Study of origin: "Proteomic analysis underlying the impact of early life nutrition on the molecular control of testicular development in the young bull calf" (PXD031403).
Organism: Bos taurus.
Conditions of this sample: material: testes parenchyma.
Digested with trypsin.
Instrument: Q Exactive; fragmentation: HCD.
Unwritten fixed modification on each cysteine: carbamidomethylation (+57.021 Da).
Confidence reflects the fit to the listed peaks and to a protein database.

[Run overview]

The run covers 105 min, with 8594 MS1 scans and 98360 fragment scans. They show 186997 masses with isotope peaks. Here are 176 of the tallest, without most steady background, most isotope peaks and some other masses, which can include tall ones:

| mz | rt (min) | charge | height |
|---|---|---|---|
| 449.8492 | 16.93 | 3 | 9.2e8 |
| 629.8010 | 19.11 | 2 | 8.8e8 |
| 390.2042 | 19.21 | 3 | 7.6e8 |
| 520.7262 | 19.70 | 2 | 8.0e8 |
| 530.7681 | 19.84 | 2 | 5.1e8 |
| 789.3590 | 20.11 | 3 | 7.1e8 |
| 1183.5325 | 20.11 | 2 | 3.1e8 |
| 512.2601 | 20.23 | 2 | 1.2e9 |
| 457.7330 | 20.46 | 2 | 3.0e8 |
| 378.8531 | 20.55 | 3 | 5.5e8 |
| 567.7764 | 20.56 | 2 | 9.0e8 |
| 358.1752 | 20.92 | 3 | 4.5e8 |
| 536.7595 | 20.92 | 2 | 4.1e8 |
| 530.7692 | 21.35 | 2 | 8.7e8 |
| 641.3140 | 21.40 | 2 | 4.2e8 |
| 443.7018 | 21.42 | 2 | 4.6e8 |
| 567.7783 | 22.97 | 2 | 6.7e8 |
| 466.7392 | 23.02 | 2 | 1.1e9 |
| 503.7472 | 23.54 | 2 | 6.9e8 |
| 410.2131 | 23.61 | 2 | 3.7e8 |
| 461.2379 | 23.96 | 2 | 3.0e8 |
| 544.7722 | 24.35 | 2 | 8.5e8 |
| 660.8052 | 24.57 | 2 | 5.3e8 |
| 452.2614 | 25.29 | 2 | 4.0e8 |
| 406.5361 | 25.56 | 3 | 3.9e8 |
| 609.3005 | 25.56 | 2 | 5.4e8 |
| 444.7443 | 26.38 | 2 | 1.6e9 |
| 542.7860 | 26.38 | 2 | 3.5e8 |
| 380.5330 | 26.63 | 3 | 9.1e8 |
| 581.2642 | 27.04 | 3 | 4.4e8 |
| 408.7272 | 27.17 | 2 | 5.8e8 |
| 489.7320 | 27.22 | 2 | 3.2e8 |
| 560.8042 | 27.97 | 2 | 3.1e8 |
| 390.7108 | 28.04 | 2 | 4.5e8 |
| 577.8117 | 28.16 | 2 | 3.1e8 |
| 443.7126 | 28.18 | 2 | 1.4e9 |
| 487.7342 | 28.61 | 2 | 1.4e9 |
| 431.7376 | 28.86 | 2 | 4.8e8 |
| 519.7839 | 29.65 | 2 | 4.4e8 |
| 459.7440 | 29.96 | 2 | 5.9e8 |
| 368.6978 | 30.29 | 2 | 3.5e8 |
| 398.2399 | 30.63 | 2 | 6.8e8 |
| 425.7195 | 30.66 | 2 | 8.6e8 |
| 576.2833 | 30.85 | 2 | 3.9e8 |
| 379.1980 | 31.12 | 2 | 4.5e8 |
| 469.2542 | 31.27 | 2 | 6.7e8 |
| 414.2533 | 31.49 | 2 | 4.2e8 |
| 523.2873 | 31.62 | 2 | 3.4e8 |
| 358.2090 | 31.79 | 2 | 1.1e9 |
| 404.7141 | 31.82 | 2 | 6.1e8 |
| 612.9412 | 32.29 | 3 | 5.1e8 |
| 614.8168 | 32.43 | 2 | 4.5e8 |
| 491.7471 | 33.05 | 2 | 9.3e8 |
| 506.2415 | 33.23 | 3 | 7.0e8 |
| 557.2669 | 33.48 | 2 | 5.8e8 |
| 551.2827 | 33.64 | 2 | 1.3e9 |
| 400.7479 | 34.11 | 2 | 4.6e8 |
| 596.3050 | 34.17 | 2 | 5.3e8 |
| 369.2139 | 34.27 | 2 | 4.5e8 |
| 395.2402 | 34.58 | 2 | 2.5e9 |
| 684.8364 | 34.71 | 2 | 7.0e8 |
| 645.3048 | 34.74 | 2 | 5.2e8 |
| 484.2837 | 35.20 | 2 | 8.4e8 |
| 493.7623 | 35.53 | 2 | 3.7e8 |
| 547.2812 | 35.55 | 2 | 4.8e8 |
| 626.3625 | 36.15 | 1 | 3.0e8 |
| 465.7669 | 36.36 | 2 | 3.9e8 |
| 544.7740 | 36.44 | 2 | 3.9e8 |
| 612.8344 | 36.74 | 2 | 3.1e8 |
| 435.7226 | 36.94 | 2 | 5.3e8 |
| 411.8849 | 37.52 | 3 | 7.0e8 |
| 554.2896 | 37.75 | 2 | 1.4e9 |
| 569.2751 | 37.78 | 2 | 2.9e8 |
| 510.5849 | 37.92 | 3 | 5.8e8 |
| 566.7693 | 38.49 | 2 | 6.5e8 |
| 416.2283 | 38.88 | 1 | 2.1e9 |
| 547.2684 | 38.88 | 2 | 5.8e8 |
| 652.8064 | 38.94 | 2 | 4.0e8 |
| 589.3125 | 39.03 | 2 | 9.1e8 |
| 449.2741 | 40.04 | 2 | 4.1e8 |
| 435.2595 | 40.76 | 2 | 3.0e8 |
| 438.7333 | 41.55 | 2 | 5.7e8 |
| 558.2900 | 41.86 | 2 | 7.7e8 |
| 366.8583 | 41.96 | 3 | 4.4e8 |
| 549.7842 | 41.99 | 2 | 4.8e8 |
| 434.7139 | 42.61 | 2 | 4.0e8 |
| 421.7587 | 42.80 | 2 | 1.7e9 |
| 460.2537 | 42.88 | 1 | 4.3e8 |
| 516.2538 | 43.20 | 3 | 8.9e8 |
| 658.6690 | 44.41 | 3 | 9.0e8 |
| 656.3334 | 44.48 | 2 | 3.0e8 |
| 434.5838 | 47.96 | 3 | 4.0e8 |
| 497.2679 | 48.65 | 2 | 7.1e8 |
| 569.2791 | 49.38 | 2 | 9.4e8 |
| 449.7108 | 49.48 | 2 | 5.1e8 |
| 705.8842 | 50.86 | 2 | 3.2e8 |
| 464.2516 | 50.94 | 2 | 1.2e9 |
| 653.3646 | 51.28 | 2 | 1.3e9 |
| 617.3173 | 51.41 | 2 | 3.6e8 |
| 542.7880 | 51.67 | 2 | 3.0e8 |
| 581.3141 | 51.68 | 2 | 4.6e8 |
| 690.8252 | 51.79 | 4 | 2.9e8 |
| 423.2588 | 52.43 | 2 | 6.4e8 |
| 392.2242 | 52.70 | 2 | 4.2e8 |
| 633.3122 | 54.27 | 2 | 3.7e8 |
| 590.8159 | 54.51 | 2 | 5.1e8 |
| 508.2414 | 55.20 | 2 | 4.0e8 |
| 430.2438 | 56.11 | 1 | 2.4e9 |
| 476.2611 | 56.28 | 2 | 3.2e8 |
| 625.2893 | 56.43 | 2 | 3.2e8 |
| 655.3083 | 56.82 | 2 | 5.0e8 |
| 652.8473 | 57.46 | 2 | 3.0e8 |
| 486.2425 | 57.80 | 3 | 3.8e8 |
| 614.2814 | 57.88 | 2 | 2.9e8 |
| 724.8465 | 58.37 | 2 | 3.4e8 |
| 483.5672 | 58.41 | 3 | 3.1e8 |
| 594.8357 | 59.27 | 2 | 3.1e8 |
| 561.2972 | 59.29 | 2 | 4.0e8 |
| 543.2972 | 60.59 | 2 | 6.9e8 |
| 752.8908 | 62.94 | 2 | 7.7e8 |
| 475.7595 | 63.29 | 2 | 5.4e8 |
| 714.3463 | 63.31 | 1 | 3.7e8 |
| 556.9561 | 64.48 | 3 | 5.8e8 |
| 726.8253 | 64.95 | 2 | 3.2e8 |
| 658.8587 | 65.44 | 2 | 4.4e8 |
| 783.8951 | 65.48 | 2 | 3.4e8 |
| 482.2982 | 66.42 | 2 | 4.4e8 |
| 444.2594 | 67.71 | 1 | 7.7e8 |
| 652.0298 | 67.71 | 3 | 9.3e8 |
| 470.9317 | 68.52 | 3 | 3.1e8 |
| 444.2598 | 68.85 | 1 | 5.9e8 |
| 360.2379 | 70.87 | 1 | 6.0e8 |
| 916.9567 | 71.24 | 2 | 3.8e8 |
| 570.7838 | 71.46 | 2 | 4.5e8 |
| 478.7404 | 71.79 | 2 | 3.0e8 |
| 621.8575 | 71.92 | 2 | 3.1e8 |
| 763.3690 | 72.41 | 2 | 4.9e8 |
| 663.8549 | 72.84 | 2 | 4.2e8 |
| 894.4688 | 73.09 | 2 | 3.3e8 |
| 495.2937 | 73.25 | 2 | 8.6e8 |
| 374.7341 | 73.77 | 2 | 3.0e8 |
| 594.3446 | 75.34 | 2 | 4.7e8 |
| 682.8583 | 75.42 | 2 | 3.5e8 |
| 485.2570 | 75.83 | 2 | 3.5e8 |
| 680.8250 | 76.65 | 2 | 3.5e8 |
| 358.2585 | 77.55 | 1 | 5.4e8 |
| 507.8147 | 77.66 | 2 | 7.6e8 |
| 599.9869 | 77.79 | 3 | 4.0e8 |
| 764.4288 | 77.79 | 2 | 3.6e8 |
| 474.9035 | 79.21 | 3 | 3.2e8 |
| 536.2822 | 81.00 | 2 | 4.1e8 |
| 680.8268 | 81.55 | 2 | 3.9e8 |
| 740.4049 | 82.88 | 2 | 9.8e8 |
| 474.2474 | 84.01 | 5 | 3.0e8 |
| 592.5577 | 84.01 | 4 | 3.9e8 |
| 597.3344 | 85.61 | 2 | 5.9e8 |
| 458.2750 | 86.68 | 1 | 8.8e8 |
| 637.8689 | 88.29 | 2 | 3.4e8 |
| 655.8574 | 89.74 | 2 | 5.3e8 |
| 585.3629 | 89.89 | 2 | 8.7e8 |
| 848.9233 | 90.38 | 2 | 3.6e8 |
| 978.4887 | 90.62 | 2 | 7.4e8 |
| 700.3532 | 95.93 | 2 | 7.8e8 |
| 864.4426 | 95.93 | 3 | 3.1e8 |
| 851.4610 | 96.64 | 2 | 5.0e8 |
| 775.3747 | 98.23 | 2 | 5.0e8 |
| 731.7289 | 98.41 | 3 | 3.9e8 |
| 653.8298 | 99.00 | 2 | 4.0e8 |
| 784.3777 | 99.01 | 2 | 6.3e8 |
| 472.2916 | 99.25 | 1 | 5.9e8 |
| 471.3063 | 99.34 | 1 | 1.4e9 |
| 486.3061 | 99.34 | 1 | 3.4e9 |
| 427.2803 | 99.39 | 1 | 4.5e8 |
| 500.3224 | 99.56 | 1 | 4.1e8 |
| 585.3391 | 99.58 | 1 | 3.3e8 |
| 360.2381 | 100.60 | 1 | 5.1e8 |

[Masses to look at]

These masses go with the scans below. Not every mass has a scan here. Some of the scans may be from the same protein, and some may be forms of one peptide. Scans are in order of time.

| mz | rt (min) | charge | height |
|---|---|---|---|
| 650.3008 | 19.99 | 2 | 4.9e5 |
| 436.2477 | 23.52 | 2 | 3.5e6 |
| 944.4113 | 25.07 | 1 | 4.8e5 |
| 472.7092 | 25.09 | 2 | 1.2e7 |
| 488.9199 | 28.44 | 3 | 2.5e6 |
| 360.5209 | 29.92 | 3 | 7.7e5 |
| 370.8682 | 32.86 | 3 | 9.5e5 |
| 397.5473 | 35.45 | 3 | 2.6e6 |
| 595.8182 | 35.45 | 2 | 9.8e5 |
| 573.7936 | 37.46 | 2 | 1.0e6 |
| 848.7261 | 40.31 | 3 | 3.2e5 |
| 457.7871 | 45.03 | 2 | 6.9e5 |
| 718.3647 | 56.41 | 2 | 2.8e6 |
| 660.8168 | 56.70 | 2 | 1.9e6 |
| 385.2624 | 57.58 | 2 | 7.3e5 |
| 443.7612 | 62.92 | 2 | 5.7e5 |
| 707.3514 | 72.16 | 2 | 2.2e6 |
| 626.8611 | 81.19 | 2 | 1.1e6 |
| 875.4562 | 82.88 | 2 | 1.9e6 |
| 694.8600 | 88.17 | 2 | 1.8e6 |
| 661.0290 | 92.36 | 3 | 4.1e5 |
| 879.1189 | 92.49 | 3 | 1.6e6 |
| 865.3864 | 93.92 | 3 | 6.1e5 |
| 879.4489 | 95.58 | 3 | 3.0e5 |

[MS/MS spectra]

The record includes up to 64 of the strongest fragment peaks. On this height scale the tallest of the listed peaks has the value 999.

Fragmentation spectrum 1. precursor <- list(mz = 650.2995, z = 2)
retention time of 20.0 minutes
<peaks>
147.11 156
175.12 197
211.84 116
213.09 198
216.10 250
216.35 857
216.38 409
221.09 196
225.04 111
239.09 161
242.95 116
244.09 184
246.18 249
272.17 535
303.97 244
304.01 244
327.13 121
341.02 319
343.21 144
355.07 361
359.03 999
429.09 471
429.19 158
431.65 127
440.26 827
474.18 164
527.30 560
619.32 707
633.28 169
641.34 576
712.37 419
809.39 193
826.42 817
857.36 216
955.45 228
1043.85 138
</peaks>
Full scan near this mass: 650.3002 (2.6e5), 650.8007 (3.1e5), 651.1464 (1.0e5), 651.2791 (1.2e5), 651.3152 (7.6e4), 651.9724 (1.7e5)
Annotated peaks:
175.12,y(1)
213.09,b(2)-H2O
216.10,internal-TN
244.09,internal-NE
272.17,y(2)
327.13,b(3)-H2O
343.21,y(3)
440.26,y(4)
474.18,b(4)
527.30,y(5)
641.34,y(6)
712.37,y(7)
809.39,y(8)-NH3
826.42,y(8)
955.45,y(9)
ID: [Acetyl]-STNENANSPAPR
How sure: confident, 99%
Runners-up: -
From: Importin subunit alpha (KPNA2, Q3SYV6)

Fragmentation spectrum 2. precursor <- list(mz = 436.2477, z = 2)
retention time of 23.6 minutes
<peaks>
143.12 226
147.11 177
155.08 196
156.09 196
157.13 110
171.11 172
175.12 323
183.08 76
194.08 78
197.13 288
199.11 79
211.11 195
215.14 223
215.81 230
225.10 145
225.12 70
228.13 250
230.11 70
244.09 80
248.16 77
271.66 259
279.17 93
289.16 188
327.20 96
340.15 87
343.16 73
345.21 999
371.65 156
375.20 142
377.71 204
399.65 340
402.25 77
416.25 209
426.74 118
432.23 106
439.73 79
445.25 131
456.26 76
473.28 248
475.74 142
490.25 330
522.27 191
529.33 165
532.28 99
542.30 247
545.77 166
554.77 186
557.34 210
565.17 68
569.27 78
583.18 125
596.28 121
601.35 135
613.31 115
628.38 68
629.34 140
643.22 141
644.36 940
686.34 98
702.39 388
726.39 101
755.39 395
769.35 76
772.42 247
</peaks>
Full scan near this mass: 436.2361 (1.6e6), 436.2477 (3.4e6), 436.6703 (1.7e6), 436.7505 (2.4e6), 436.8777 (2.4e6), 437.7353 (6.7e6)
Annotated peaks:
147.11,y(1)
211.11,b(2)-NH3
228.13,b(2)
248.16,y(2)
327.20,y(3)-H2O
343.16,b(3)
345.21,y(3)
377.71,y(7)-H2O²⁺
416.25,y(4)
529.33,y(5)
644.36,y(6)
755.39,y(7)-NH3
772.42,y(7)
ID: VQDLAPTK
How sure: confident, 99%
Runners-up: -
From: Heme oxygenase 1 (HMOX1, Q5E9F2)

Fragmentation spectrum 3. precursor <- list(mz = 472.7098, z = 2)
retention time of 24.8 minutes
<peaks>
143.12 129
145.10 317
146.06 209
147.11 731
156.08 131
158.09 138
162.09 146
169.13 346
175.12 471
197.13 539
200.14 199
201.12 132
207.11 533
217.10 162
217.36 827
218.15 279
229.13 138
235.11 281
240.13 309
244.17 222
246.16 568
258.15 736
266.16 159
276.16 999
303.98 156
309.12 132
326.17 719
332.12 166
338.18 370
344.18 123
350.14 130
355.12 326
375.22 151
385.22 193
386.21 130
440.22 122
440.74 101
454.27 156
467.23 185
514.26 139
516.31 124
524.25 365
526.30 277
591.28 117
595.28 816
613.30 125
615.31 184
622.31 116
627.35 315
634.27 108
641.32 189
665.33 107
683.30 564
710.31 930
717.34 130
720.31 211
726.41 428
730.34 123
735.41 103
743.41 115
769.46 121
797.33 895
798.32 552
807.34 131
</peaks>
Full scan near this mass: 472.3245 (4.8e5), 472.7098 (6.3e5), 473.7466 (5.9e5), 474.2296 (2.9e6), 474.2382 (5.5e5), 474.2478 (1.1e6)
Annotated peaks:
158.09,y(1)-NH3
175.12,y(1)
207.11,a(2)
217.10,b(2)-H2O
235.11,b(2)
332.12,b(3)-H2O
338.18,y(2)
350.14,b(3)
467.23,y(3)
524.25,y(4)
595.28,y(5)
710.31,y(6)
ID: FSDAGEYR
How sure: confident, 99%
Runners-up: -
From: Hemicentin-1 (HMCN1, E1BE11)

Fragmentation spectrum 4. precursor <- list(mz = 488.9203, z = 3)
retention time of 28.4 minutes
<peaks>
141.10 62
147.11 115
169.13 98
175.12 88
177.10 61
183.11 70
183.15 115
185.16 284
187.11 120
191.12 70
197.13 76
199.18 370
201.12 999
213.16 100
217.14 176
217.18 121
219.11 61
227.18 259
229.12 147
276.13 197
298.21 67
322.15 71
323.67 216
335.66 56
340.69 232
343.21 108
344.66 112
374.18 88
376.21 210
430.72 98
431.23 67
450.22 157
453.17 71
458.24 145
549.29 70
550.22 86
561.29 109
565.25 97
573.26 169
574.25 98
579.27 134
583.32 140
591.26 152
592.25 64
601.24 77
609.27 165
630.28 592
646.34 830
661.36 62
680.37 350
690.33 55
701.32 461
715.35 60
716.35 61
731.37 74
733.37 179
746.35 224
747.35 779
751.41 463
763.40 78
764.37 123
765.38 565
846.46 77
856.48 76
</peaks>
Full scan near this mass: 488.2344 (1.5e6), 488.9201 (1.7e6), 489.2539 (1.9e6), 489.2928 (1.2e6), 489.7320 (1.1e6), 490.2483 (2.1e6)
Annotated peaks:
147.11,y(1)
323.67,y(6)²⁺
344.66,b(7)-H2O²⁺
450.22,y(4)
549.29,y(5)
591.26,b(6)-H2O
592.25,b(6)-NH3
609.27,b(6)
646.34,y(6)
856.48,y(8)
ID: QHNAGTPLPVSSEK
How sure: fairly confident, 90%
Runners-up: -
From: Exocyst complex component 1 (EXOC1, F1MC63)

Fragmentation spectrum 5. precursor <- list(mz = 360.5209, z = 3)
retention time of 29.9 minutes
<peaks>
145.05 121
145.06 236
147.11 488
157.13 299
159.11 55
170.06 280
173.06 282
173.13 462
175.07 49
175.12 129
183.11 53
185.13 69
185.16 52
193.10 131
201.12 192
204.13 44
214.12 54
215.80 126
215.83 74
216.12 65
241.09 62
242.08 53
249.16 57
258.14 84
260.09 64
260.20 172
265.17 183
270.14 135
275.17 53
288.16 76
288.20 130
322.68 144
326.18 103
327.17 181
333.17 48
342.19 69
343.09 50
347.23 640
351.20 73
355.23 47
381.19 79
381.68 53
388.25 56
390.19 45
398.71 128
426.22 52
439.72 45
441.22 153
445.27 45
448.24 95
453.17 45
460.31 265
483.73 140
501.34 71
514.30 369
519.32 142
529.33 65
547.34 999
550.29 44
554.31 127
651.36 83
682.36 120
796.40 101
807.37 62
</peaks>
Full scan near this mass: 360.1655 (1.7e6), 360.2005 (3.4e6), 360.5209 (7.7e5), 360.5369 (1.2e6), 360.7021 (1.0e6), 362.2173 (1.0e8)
Annotated peaks:
175.12,y(1)
201.12,a(2)
288.20,y(2)
326.18,y(5)²⁺
426.22,y(7)²⁺
483.73,y(8)²⁺
514.30,y(4)
651.36,y(5)
ID: IDAEHPELR
How sure: fairly confident, 90%
Runners-up: -
From: Secernin-1 (SCRN1, P83939)
Likely co-fragmented peptide: ALVNQLHER, charge 3, m/z 360.54; its peaks: b(2) 185.13, y(3) 441.22, y(4) 554.31, y(5) 682.36, y(6) 796.40

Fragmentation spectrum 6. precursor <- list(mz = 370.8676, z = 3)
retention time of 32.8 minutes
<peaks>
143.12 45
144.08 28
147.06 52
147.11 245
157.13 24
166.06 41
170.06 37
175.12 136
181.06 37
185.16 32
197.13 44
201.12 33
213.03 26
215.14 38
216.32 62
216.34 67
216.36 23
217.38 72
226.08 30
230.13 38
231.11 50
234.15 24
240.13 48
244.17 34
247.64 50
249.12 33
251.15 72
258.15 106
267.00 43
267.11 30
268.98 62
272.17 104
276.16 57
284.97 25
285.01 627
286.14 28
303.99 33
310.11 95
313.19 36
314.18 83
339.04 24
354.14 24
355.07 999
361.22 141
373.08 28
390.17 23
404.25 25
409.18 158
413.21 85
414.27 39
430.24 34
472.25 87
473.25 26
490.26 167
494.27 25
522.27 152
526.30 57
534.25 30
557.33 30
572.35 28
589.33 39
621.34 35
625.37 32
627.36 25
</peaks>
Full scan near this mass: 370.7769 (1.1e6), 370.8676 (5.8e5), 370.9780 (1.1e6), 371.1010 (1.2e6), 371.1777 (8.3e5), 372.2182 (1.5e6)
Annotated peaks:
175.12,y(1)
310.11,b(3)
361.22,y(3)
409.18,b(4)
472.25,y(4)-H2O
490.26,y(4)
494.27,a(5)
522.27,b(5)
589.33,y(5)
621.34,b(6)
ID: DGHVIVESVR
How sure: confident, 99%
Runners-up: -
From: Hemicentin-1 (HMCN1, E1BE11)

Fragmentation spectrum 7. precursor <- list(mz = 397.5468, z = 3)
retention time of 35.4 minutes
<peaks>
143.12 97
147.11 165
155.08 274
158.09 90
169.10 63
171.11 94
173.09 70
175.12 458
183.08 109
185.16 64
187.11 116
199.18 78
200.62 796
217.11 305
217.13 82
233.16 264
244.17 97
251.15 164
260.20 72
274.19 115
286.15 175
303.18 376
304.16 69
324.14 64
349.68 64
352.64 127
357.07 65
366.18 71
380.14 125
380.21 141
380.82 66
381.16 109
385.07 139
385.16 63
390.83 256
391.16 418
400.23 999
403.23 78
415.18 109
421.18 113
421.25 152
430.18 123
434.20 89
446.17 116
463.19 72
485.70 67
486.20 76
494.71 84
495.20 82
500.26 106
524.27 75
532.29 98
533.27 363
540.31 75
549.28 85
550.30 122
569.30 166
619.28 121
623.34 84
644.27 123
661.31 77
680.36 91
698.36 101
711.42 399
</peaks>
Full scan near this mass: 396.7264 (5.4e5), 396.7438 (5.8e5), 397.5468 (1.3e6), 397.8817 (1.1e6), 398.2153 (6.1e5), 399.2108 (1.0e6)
Annotated peaks:
158.09,y(1)-NH3
175.12,y(1)
200.62,y(4)²⁺
286.15,y(3)-NH3
303.18,y(3)
366.18,internal-DLH
400.23,y(4)
463.19,b(4)-NH3
711.42,y(7)
ID: NDLHPTLPAGR
How sure: fairly confident, 90%
Runners-up: -
From: Cell cycle control protein 50A (TMEM30A, Q17QL5)

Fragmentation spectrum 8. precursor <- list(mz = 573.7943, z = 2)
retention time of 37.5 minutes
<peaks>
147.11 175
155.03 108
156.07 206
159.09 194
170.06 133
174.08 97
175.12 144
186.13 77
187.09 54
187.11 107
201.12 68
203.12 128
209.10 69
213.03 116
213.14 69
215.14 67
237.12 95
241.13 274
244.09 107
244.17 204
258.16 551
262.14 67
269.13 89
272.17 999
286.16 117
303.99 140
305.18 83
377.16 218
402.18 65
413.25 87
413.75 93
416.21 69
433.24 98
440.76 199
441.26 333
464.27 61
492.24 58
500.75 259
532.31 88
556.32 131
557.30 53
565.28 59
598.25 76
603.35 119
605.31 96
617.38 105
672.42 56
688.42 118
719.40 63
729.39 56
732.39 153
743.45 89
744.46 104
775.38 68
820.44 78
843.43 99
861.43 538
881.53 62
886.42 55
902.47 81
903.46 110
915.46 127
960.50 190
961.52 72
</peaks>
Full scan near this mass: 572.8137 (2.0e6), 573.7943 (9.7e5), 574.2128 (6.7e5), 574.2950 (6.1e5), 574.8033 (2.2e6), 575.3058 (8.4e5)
Annotated peaks:
147.11,y(1)
159.09,W immonium
258.16,a(2)
286.16,b(2)
305.18,y(3)
416.21,y(4)-NH3
433.24,y(4)
532.31,y(5)
565.28,p-NH3²⁺
603.35,y(6)
732.39,y(7)
843.43,y(8)-H2O
861.43,y(8)
960.50,y(9)
ID: WVEEAVQASK
How sure: confident, 99%
Runners-up: -
From: Hemicentin-1 (HMCN1, E1BE11)

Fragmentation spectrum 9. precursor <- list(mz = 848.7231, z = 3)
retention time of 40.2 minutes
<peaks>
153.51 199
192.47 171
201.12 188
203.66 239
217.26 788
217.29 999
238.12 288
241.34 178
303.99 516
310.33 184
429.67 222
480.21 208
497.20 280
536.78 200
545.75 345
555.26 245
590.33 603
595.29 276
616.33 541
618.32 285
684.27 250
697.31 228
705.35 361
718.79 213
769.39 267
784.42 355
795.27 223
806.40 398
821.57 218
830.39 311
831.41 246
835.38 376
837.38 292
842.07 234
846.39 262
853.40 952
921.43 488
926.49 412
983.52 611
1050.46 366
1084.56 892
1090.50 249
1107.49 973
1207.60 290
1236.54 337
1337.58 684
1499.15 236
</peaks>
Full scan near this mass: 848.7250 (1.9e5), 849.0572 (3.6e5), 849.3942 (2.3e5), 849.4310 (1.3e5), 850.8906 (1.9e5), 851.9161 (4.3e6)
Annotated peaks:
201.12,internal-TV
590.33,y(6)
595.29,b(11)-H2O²⁺
705.35,y(7)
806.40,y(8)
835.38,b(7)-H2O
837.38,y(17)-H2O²⁺
846.39,y(17)²⁺
853.40,b(7)
921.43,y(9)
1050.46,y(10)
1107.49,y(11)
1207.60,b(11)
1236.54,y(12)
1337.58,y(13)
ID: LQQHQSMPGTVTEGEDTDGGTLSR
How sure: fairly confident, 90%
Runners-up: -
From: Exocyst complex component 1 (EXOC1, F1MC63)

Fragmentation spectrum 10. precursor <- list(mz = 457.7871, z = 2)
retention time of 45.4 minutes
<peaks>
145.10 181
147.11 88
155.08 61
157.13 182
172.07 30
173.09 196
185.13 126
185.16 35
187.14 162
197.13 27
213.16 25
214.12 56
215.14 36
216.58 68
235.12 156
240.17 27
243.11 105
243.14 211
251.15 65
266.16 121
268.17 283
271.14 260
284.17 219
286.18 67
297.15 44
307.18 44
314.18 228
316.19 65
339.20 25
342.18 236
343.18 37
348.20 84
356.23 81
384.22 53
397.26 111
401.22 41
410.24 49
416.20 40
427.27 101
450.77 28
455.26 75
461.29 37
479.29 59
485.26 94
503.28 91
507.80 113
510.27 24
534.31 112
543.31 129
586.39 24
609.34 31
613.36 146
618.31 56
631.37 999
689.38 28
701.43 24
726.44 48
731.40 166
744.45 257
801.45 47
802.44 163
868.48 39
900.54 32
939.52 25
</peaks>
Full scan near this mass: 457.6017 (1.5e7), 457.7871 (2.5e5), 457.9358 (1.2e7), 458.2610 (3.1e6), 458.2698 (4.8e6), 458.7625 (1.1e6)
Annotated peaks:
147.11,y(1)
410.24,b(4)-NH3
427.27,b(4)
726.44,y(6)-H2O
744.45,y(6)
ID: IGKQEVIK
How sure: fairly confident, 90%
Runners-up: -
From: Peptidyl-prolyl cis-trans isomerase FKBP1B (FKBP1B, P68107)

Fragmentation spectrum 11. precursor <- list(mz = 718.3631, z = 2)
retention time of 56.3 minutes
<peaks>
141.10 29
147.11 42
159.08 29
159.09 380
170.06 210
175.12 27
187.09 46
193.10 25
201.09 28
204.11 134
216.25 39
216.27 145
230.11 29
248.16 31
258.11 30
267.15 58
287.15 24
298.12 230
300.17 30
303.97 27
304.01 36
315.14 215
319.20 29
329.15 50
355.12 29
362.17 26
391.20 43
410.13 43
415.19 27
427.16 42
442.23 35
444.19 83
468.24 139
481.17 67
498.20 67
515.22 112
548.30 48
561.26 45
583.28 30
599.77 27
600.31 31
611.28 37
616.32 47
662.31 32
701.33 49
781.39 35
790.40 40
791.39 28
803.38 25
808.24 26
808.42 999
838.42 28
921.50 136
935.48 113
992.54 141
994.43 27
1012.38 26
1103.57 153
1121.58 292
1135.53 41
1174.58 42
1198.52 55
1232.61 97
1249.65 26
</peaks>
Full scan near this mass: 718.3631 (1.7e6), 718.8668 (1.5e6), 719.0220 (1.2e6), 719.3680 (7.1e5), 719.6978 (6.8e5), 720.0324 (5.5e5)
Annotated peaks:
147.11,y(1)
159.09,W immonium
201.09,internal-EA
230.11,internal-TQ
248.16,y(2)
258.11,internal-QE
287.15,a(2)
298.12,b(2)-NH3
315.14,b(2)
319.20,y(3)
329.15,internal-QEA
362.17,internal-PYT
427.16,b(3)-NH3
442.23,internal-QEAI
444.19,b(3)
498.20,b(4)-NH3
515.22,b(4)
548.30,y(5)
561.26,internal-PYTQA
611.28,b(5)-NH3
616.32,y(11)-H2O²⁺
662.31,internal-PYTQAT
790.40,y(7)-H2O
791.39,y(7)-NH3
808.42,y(7)
921.50,y(8)
992.54,y(9)
1103.57,y(10)-H2O
1121.58,y(10)
1232.61,y(11)-NH3
1249.65,y(11)
ID: WQEAIPYTQATK
How sure: confident, 99%
Runners-up: -
From: Heme oxygenase 1 (HMOX1, Q5E9F2)

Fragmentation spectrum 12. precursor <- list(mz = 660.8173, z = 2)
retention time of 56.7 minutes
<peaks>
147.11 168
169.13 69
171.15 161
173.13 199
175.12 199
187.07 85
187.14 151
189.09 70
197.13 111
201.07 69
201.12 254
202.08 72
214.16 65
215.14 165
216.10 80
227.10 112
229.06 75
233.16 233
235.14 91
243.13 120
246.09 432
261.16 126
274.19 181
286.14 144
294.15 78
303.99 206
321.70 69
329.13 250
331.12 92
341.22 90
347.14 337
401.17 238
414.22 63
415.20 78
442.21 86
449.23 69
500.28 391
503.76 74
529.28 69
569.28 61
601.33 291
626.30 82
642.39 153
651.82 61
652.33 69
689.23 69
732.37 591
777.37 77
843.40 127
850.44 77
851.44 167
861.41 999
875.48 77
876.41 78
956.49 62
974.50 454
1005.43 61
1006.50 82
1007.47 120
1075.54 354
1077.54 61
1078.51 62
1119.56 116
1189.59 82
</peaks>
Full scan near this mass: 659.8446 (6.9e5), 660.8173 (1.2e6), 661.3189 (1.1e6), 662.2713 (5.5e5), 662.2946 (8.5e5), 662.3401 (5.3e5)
Annotated peaks:
175.12,y(1)
187.14,internal-TL-CO
197.13,internal-TL-H2O
215.14,internal-TL
216.10,internal-NT
227.10,internal-PE
229.06,b(2)-NH3
243.13,internal-LE
246.09,b(2)
274.19,y(2)
329.13,b(3)-H2O
347.14,b(3)
442.21,b(4)-H2O
500.28,y(4)
529.28,y(9)-H2O²⁺
601.33,y(5)
651.82,p-H2O²⁺
732.37,y(6)
843.40,y(7)-H2O
861.41,y(7)
956.49,y(8)-H2O
974.50,y(8)
1075.54,y(9)
1189.59,y(10)
ID: MNTLEMTPEVR
How sure: confident, 99%
Runners-up: -
From: Heme oxygenase 1 (HMOX1, Q5E9F2)

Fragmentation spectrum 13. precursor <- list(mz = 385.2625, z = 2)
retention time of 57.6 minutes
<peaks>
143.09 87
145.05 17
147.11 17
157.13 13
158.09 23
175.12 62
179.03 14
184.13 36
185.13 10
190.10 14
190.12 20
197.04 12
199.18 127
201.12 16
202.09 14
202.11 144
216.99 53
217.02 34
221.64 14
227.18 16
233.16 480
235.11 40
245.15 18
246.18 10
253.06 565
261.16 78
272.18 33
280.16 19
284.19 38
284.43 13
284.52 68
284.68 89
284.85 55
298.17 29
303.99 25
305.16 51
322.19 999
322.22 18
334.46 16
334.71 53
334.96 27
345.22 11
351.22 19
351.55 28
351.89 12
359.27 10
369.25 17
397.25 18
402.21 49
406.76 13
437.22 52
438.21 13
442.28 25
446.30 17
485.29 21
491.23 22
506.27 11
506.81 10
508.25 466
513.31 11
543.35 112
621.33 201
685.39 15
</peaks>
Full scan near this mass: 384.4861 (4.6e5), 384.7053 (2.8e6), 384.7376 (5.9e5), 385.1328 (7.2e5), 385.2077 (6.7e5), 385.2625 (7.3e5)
Annotated peaks:
147.11,y(1)
199.18,a(2)
227.18,b(2)
246.18,y(2)
272.18,y(5)²⁺
359.27,y(3)
446.30,y(4)
543.35,y(5)
ID: LIPSLVK
How sure: fairly confident, 90%
Runners-up: -
From: REST corepressor 2 (RCOR2, E1BPL6)

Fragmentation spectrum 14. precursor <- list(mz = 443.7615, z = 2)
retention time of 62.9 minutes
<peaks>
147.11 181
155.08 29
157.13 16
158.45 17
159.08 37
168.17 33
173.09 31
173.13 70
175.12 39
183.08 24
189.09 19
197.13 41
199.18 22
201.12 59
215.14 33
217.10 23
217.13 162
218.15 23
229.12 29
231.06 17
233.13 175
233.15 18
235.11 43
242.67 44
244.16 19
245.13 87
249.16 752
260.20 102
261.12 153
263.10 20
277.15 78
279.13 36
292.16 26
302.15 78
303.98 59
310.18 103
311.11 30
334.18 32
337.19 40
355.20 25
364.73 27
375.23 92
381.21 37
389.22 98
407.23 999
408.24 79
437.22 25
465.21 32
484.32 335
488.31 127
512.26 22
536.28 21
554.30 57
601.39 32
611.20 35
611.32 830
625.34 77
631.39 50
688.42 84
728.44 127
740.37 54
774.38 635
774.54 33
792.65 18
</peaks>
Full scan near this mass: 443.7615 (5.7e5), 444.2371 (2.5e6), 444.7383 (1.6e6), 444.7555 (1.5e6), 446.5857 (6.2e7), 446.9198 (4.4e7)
Annotated peaks:
159.08,b(2)
175.12,y(1)
242.67,y(4)²⁺
364.73,y(6)²⁺
484.32,y(4)
631.39,y(5)
728.44,y(6)
ID: GTPFPVIR
How sure: fairly confident, 90%
Runners-up: -
From: Hemicentin-1 (HMCN1, E1BE11)
Likely co-fragmented peptide: LYGFPYK, charge 2, m/z 444.24; its peaks: y(1) 147.11, b(2) 277.15, y(2) 310.18, b(3) 334.18, y(3) 407.23, y(4) 554.30, y(5) 611.32, y(6) 774.38

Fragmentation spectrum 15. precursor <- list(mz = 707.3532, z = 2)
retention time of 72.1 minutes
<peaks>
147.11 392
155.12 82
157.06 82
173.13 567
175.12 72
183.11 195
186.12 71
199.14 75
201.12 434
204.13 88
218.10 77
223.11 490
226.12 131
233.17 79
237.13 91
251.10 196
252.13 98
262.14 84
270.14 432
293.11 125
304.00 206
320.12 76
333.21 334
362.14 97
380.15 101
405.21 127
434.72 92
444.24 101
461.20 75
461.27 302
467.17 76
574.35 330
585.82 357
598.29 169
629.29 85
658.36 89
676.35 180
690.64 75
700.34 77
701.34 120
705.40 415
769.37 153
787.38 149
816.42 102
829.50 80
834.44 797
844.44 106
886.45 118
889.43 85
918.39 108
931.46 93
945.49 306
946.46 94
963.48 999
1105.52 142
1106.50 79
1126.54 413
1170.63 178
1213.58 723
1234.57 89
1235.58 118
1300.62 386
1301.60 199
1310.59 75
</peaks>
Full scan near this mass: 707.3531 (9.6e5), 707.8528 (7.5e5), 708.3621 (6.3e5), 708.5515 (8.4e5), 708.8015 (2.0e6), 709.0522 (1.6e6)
Annotated peaks:
147.11,y(1)
173.13,a(2)
183.11,b(2)-H2O
201.12,b(2)
223.11,internal-SY-CO
251.10,internal-SY
270.14,b(3)-H2O
293.11,internal-YE
333.21,y(3)
362.14,internal-SYE-H2O
380.15,internal-SYE
444.24,y(4)-NH3
461.27,y(4)
574.35,y(5)
598.29,y(10)-H2O²⁺
705.40,y(6)
816.42,y(7)-H2O
834.44,y(7)
946.46,y(8)-NH3
963.48,y(8)
1126.54,y(9)
1213.58,y(10)
1300.62,y(11)
ID: LSSYEEMLQSVK
How sure: confident, 99%
Runners-up: -
From: Exocyst complex component 1 (EXOC1, F1MC63)
Likely co-fragmented peptide: HTFSGVASVESSSGEAFHVGK, charge 3, m/z 707.34; its peaks: y(2) 204.13, b(7) 700.34, b(8) 787.38, y(9) 931.46, y(12) 1234.57

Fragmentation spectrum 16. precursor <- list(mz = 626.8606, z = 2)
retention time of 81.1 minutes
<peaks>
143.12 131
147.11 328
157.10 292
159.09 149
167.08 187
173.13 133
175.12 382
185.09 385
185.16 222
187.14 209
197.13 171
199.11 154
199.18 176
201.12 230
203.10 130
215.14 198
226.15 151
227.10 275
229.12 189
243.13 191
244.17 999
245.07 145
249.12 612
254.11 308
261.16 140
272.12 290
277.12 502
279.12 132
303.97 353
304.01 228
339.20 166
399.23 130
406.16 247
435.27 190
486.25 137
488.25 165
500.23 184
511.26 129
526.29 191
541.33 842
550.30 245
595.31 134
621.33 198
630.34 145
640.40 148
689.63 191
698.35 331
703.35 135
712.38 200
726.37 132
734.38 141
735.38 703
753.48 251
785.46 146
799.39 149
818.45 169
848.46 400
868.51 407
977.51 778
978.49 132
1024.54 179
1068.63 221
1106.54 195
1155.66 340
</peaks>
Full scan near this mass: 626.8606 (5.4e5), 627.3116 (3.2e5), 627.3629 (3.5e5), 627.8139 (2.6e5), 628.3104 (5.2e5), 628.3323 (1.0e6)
Annotated peaks:
147.11,y(1)
157.10,a(2)
167.08,b(2)-H2O
185.09,b(2)
226.15,y(2)-H2O
244.17,y(2)
254.11,b(3)-H2O
272.12,b(3)
500.23,b(5)
541.33,y(5)
595.31,b(6)-H2O
640.40,y(6)
712.38,b(7)
753.48,y(7)
868.51,y(8)
1068.63,y(10)
1155.66,y(11)
ID: PSSLDLVPSLPK
How sure: confident, 99%
Runners-up: -
From: Synaptopodin (SYNPO, E1BA93)

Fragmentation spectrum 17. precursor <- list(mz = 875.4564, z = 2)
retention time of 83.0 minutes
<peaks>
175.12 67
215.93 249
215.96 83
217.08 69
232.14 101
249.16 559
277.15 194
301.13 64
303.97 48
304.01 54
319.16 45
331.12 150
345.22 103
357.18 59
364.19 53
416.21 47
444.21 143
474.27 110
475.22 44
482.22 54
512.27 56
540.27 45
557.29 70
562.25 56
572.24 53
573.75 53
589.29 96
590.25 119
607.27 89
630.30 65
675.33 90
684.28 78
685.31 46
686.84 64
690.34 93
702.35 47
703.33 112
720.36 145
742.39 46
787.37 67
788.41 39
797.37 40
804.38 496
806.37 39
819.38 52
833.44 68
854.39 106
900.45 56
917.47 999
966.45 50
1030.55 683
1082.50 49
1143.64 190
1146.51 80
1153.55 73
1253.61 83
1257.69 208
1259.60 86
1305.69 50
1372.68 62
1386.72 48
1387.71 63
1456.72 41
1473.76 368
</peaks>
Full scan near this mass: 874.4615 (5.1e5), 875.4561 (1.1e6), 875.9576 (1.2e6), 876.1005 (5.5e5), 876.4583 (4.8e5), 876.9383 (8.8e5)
Annotated peaks:
175.12,y(1)
217.08,internal-SE
232.14,y(2)
249.16,a(2)
277.15,b(2)
331.12,internal-SEN
345.22,y(3)
357.18,internal-ENL
364.19,b(3)
444.21,internal-ISEN
474.27,y(4)
475.22,b(4)-H2O
590.25,b(5)-NH3
607.27,b(5)
690.34,y(6)
702.35,b(6)-H2O
703.33,b(6)-NH3
720.36,b(6)
804.38,y(7)
833.44,b(7)
900.45,y(8)-NH3
917.47,y(8)
1030.55,y(9)
1143.64,y(10)
1257.69,y(11)
1259.60,b(11)-NH3
1386.72,y(12)
1387.71,y(12) isotope
1456.72,y(13)-NH3
1473.76,y(13)
ID: YISENLIINTDELGR
How sure: confident, 99%
Runners-up: -
From: T-complex protein 1 subunit alpha (TCP1, Q32L40)

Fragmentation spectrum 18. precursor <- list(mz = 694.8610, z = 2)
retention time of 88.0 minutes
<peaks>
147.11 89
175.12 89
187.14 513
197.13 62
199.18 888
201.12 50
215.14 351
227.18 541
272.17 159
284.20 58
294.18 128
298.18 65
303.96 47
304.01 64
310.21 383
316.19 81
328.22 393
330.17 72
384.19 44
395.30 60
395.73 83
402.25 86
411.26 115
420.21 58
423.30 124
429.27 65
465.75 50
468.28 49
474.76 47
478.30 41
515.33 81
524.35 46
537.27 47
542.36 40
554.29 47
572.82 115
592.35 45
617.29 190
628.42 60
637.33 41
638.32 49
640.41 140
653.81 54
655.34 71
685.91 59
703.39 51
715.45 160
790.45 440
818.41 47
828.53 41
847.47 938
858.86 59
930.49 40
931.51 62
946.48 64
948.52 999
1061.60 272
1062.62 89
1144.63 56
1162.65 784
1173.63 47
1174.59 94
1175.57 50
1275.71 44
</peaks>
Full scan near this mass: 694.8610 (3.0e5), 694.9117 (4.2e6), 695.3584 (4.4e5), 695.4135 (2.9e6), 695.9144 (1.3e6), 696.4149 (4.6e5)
Annotated peaks:
175.12,y(1)
187.14,a(2)
197.13,b(2)-H2O
215.14,b(2)
330.17,b(3)
703.39,y(6)
818.41,y(7)
946.48,y(8)
1174.59,y(10)
ID: TLDLQDWGTALR
How sure: fairly confident, 90%
Runners-up: -
From: Anti-Muellerian hormone type-2 receptor (AMHR2, E1BHR7)
Likely co-fragmented peptide: IITLTGPTNAIFK, charge 2, m/z 694.91; its peaks: y(1) 147.11, b(2) 227.18, y(2) 294.18, b(3) 328.22, y(4) 478.30, b(5) 542.36, y(5) 592.35, y(7) 790.45, y(8) 847.47, y(9) 948.52, y(10) 1061.60, y(11) 1162.65

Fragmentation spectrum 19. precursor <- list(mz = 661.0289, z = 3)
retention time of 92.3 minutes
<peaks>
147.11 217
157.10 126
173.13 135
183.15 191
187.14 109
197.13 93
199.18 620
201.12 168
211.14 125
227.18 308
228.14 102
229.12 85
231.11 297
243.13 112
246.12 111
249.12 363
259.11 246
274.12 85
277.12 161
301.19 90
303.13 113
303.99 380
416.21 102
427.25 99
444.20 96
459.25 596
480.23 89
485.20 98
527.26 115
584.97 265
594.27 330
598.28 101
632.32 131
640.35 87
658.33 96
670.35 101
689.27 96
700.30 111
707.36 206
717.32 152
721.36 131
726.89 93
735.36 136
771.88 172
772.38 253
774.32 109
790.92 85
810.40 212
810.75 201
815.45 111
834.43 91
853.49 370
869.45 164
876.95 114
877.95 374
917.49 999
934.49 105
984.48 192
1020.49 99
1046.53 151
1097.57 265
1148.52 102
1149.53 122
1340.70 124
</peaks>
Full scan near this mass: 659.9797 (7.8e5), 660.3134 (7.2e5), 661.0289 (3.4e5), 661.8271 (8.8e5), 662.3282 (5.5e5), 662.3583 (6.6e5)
Annotated peaks:
199.18,a(2)
227.18,b(2)
303.13,internal-SSGA
427.25,internal-AIEI
527.26,y(5)
640.35,y(6)
670.35,y(12)²⁺
726.89,y(13)²⁺
790.92,y(15)²⁺
834.43,y(16)²⁺
869.45,y(8)
877.95,y(17)²⁺
934.49,y(18)²⁺
984.48,y(9)
1097.57,y(10)
ID: ILSSGAIEILDTQLSHAGR
How sure: confident, 99%
Runners-up: -
From: Hemicentin-1 (HMCN1, E1BE11)
Likely co-fragmented peptide: EFEPLLNWM[Oxidation]K, charge 2, m/z 661.83; its peaks: y(1) 147.11, b(2) 277.12, y(3) 480.23, y(4) 594.27, y(7) 917.49, y(8) 1046.53

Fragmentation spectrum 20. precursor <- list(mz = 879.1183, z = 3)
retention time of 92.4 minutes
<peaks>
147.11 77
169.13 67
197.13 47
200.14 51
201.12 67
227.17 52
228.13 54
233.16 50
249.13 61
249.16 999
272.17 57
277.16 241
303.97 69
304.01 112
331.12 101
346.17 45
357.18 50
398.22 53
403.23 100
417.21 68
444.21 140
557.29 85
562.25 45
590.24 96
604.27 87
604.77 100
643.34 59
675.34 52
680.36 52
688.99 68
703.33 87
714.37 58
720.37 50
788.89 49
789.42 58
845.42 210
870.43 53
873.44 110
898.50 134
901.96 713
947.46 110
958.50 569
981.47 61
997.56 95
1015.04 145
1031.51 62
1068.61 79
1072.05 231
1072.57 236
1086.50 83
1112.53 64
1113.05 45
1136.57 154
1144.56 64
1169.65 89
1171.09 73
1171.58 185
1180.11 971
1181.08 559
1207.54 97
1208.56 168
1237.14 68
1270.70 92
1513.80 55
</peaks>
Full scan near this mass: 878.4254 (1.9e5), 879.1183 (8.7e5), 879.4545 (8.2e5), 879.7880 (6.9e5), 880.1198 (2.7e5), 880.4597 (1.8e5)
Annotated peaks:
147.11,y(1)
200.14,y(2)-H2O
201.12,y(2)-NH3
227.17,internal-LI
228.13,internal-NL
249.16,a(2)
277.16,b(2)
331.12,internal-SEN
346.17,b(3)-H2O
357.18,internal-ENL
403.23,y(4)
444.21,internal-ISEN
590.24,b(5)-NH3
680.36,y(12)²⁺
703.33,b(6)-NH3
720.37,b(6)
789.42,y(7)
845.42,y(15)²⁺
873.44,p-NH3³⁺
901.96,y(16)²⁺
958.50,y(17)²⁺
1015.04,y(18)²⁺
1072.05,y(19)²⁺
1136.57,y(20)²⁺
1171.09,y(21)-H2O²⁺
1171.58,y(21)-NH3²⁺
1180.11,y(21)²⁺
ID: YISENLIINTDELGRDCLINAAK
How sure: confident, 99%
Runners-up: -
From: T-complex protein 1 subunit alpha (TCP1, Q32L40)

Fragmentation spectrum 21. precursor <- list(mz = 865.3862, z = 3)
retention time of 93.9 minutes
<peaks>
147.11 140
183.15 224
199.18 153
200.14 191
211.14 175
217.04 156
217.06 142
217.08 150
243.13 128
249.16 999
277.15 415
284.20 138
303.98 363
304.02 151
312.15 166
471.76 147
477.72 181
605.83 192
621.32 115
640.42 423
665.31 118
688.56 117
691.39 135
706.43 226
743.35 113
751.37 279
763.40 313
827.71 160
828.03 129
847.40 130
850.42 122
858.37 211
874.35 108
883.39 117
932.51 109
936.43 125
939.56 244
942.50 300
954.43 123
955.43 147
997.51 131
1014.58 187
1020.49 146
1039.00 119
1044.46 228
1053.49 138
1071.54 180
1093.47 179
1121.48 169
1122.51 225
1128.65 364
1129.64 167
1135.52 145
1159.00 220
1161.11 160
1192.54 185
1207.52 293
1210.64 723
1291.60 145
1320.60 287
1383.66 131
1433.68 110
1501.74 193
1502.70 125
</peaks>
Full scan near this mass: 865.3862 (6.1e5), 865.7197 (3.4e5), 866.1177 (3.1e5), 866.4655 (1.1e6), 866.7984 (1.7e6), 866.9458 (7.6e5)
Annotated peaks: -
ID: unassigned

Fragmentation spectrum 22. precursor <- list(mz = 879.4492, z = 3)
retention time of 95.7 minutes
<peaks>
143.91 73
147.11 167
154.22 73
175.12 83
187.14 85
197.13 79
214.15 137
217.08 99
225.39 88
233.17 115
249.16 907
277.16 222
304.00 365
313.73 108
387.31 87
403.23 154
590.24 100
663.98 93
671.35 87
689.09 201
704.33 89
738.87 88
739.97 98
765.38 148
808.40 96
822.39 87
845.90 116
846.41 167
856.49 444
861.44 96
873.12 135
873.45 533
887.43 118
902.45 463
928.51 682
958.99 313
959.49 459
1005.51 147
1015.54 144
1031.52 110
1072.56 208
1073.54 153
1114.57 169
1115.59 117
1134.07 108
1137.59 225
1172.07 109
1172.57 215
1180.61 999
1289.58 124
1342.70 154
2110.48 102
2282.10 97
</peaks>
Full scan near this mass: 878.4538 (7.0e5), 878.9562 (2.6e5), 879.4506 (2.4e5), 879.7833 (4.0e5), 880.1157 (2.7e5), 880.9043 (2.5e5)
Against scan 20, this peptide measures about 0.99 Da heavier. Recurring here: scan 20's b(2), y(1) and y(4). Moved by the same mass, divided by the ion's charge: scan 20's y(16)²⁺ to 902.45, y(17)²⁺ to 958.99, y(18)²⁺ to 1015.54, y(19)²⁺ to 1072.56, y(21)²⁺ to 1180.61.
Annotated peaks:
147.11,y(1)
217.08,internal-SE
249.16,a(2)
277.16,b(2)
403.23,y(4)
671.35,y(12)-H2O²⁺
887.43,y(8)-NH3
902.45,y(16)²⁺
928.51,b(8)-H2O
958.99,y(17)²⁺
959.49,y(17)²⁺ isotope
1015.54,y(18)²⁺
1072.56,y(19)²⁺
1180.61,y(21)²⁺
ID: YISENLIIN[Deamidated]TDELGRDCLINAAK
How sure: leaning, 70%
Runners-up: -
From: T-complex protein 1 subunit alpha (TCP1, Q32L40), if the peptide is right

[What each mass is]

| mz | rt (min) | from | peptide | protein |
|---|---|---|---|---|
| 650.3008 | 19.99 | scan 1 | [Acetyl]-STNENANSPAPR | KPNA2 |
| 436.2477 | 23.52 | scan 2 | VQDLAPTK | HMOX1 |
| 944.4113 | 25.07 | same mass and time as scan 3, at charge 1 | FSDAGEYR | HMCN1 |
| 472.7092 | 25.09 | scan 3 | FSDAGEYR | HMCN1 |
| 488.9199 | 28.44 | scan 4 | QHNAGTPLPVSSEK | EXOC1 |
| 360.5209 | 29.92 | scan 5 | IDAEHPELR | SCRN1 |
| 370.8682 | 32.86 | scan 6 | DGHVIVESVR | HMCN1 |
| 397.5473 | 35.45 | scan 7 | NDLHPTLPAGR | TMEM30A |
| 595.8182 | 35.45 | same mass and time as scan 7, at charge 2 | NDLHPTLPAGR | TMEM30A |
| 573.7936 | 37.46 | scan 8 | WVEEAVQASK | HMCN1 |
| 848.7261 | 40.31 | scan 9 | LQQHQSMPGTVTEGEDTDGGTLSR | EXOC1 |
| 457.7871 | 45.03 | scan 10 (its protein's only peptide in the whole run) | IGKQEVIK | FKBP1B (rests on one peptide) |
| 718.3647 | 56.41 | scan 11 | WQEAIPYTQATK | HMOX1 |
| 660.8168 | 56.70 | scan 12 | MNTLEMTPEVR | HMOX1 |
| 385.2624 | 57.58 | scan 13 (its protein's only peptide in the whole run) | LIPSLVK | RCOR2 (rests on one peptide) |
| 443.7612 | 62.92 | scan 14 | GTPFPVIR | HMCN1 |
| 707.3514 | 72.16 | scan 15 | LSSYEEMLQSVK | EXOC1 |
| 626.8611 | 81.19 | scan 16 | PSSLDLVPSLPK | SYNPO |
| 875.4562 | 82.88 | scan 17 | YISENLIINTDELGR | TCP1 |
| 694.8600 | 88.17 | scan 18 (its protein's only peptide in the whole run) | TLDLQDWGTALR | AMHR2 (rests on one peptide) |
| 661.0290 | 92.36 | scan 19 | ILSSGAIEILDTQLSHAGR | HMCN1 |
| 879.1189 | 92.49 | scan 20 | YISENLIINTDELGRDCLINAAK | TCP1 |
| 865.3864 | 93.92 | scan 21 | not assigned | - |
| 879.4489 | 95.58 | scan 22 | YISENLIIN[Deamidated]TDELGRDCLINAAK (uncertain) | TCP1, if the peptide is right |

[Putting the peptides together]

- Scans 2, 11 and 12: 3 peptides of Heme oxygenase 1 (HMOX1, Q5E9F2). These scans cover residues 102-113, 187-197 and 245-252 of its 289 residues.
- Scans 3, 6, 8, 14 and 19: 5 peptides of Hemicentin-1 (HMCN1, E1BE11). These scans cover residues 211-220, 583-590, 1479-1486, 3946-3964 and 4115-4124 of its 5635 residues.
- Scans 4, 9 and 15: 3 peptides of Exocyst complex component 1 (EXOC1, F1MC63). These scans cover residues 242-253 and 564-601 of its 919 residues.
- Scans 17 and 20: 2 peptides of T-complex protein 1 subunit alpha (TCP1, Q32L40). These scans cover residues 131-153 of its 556 residues. Scan 22 may belong here too.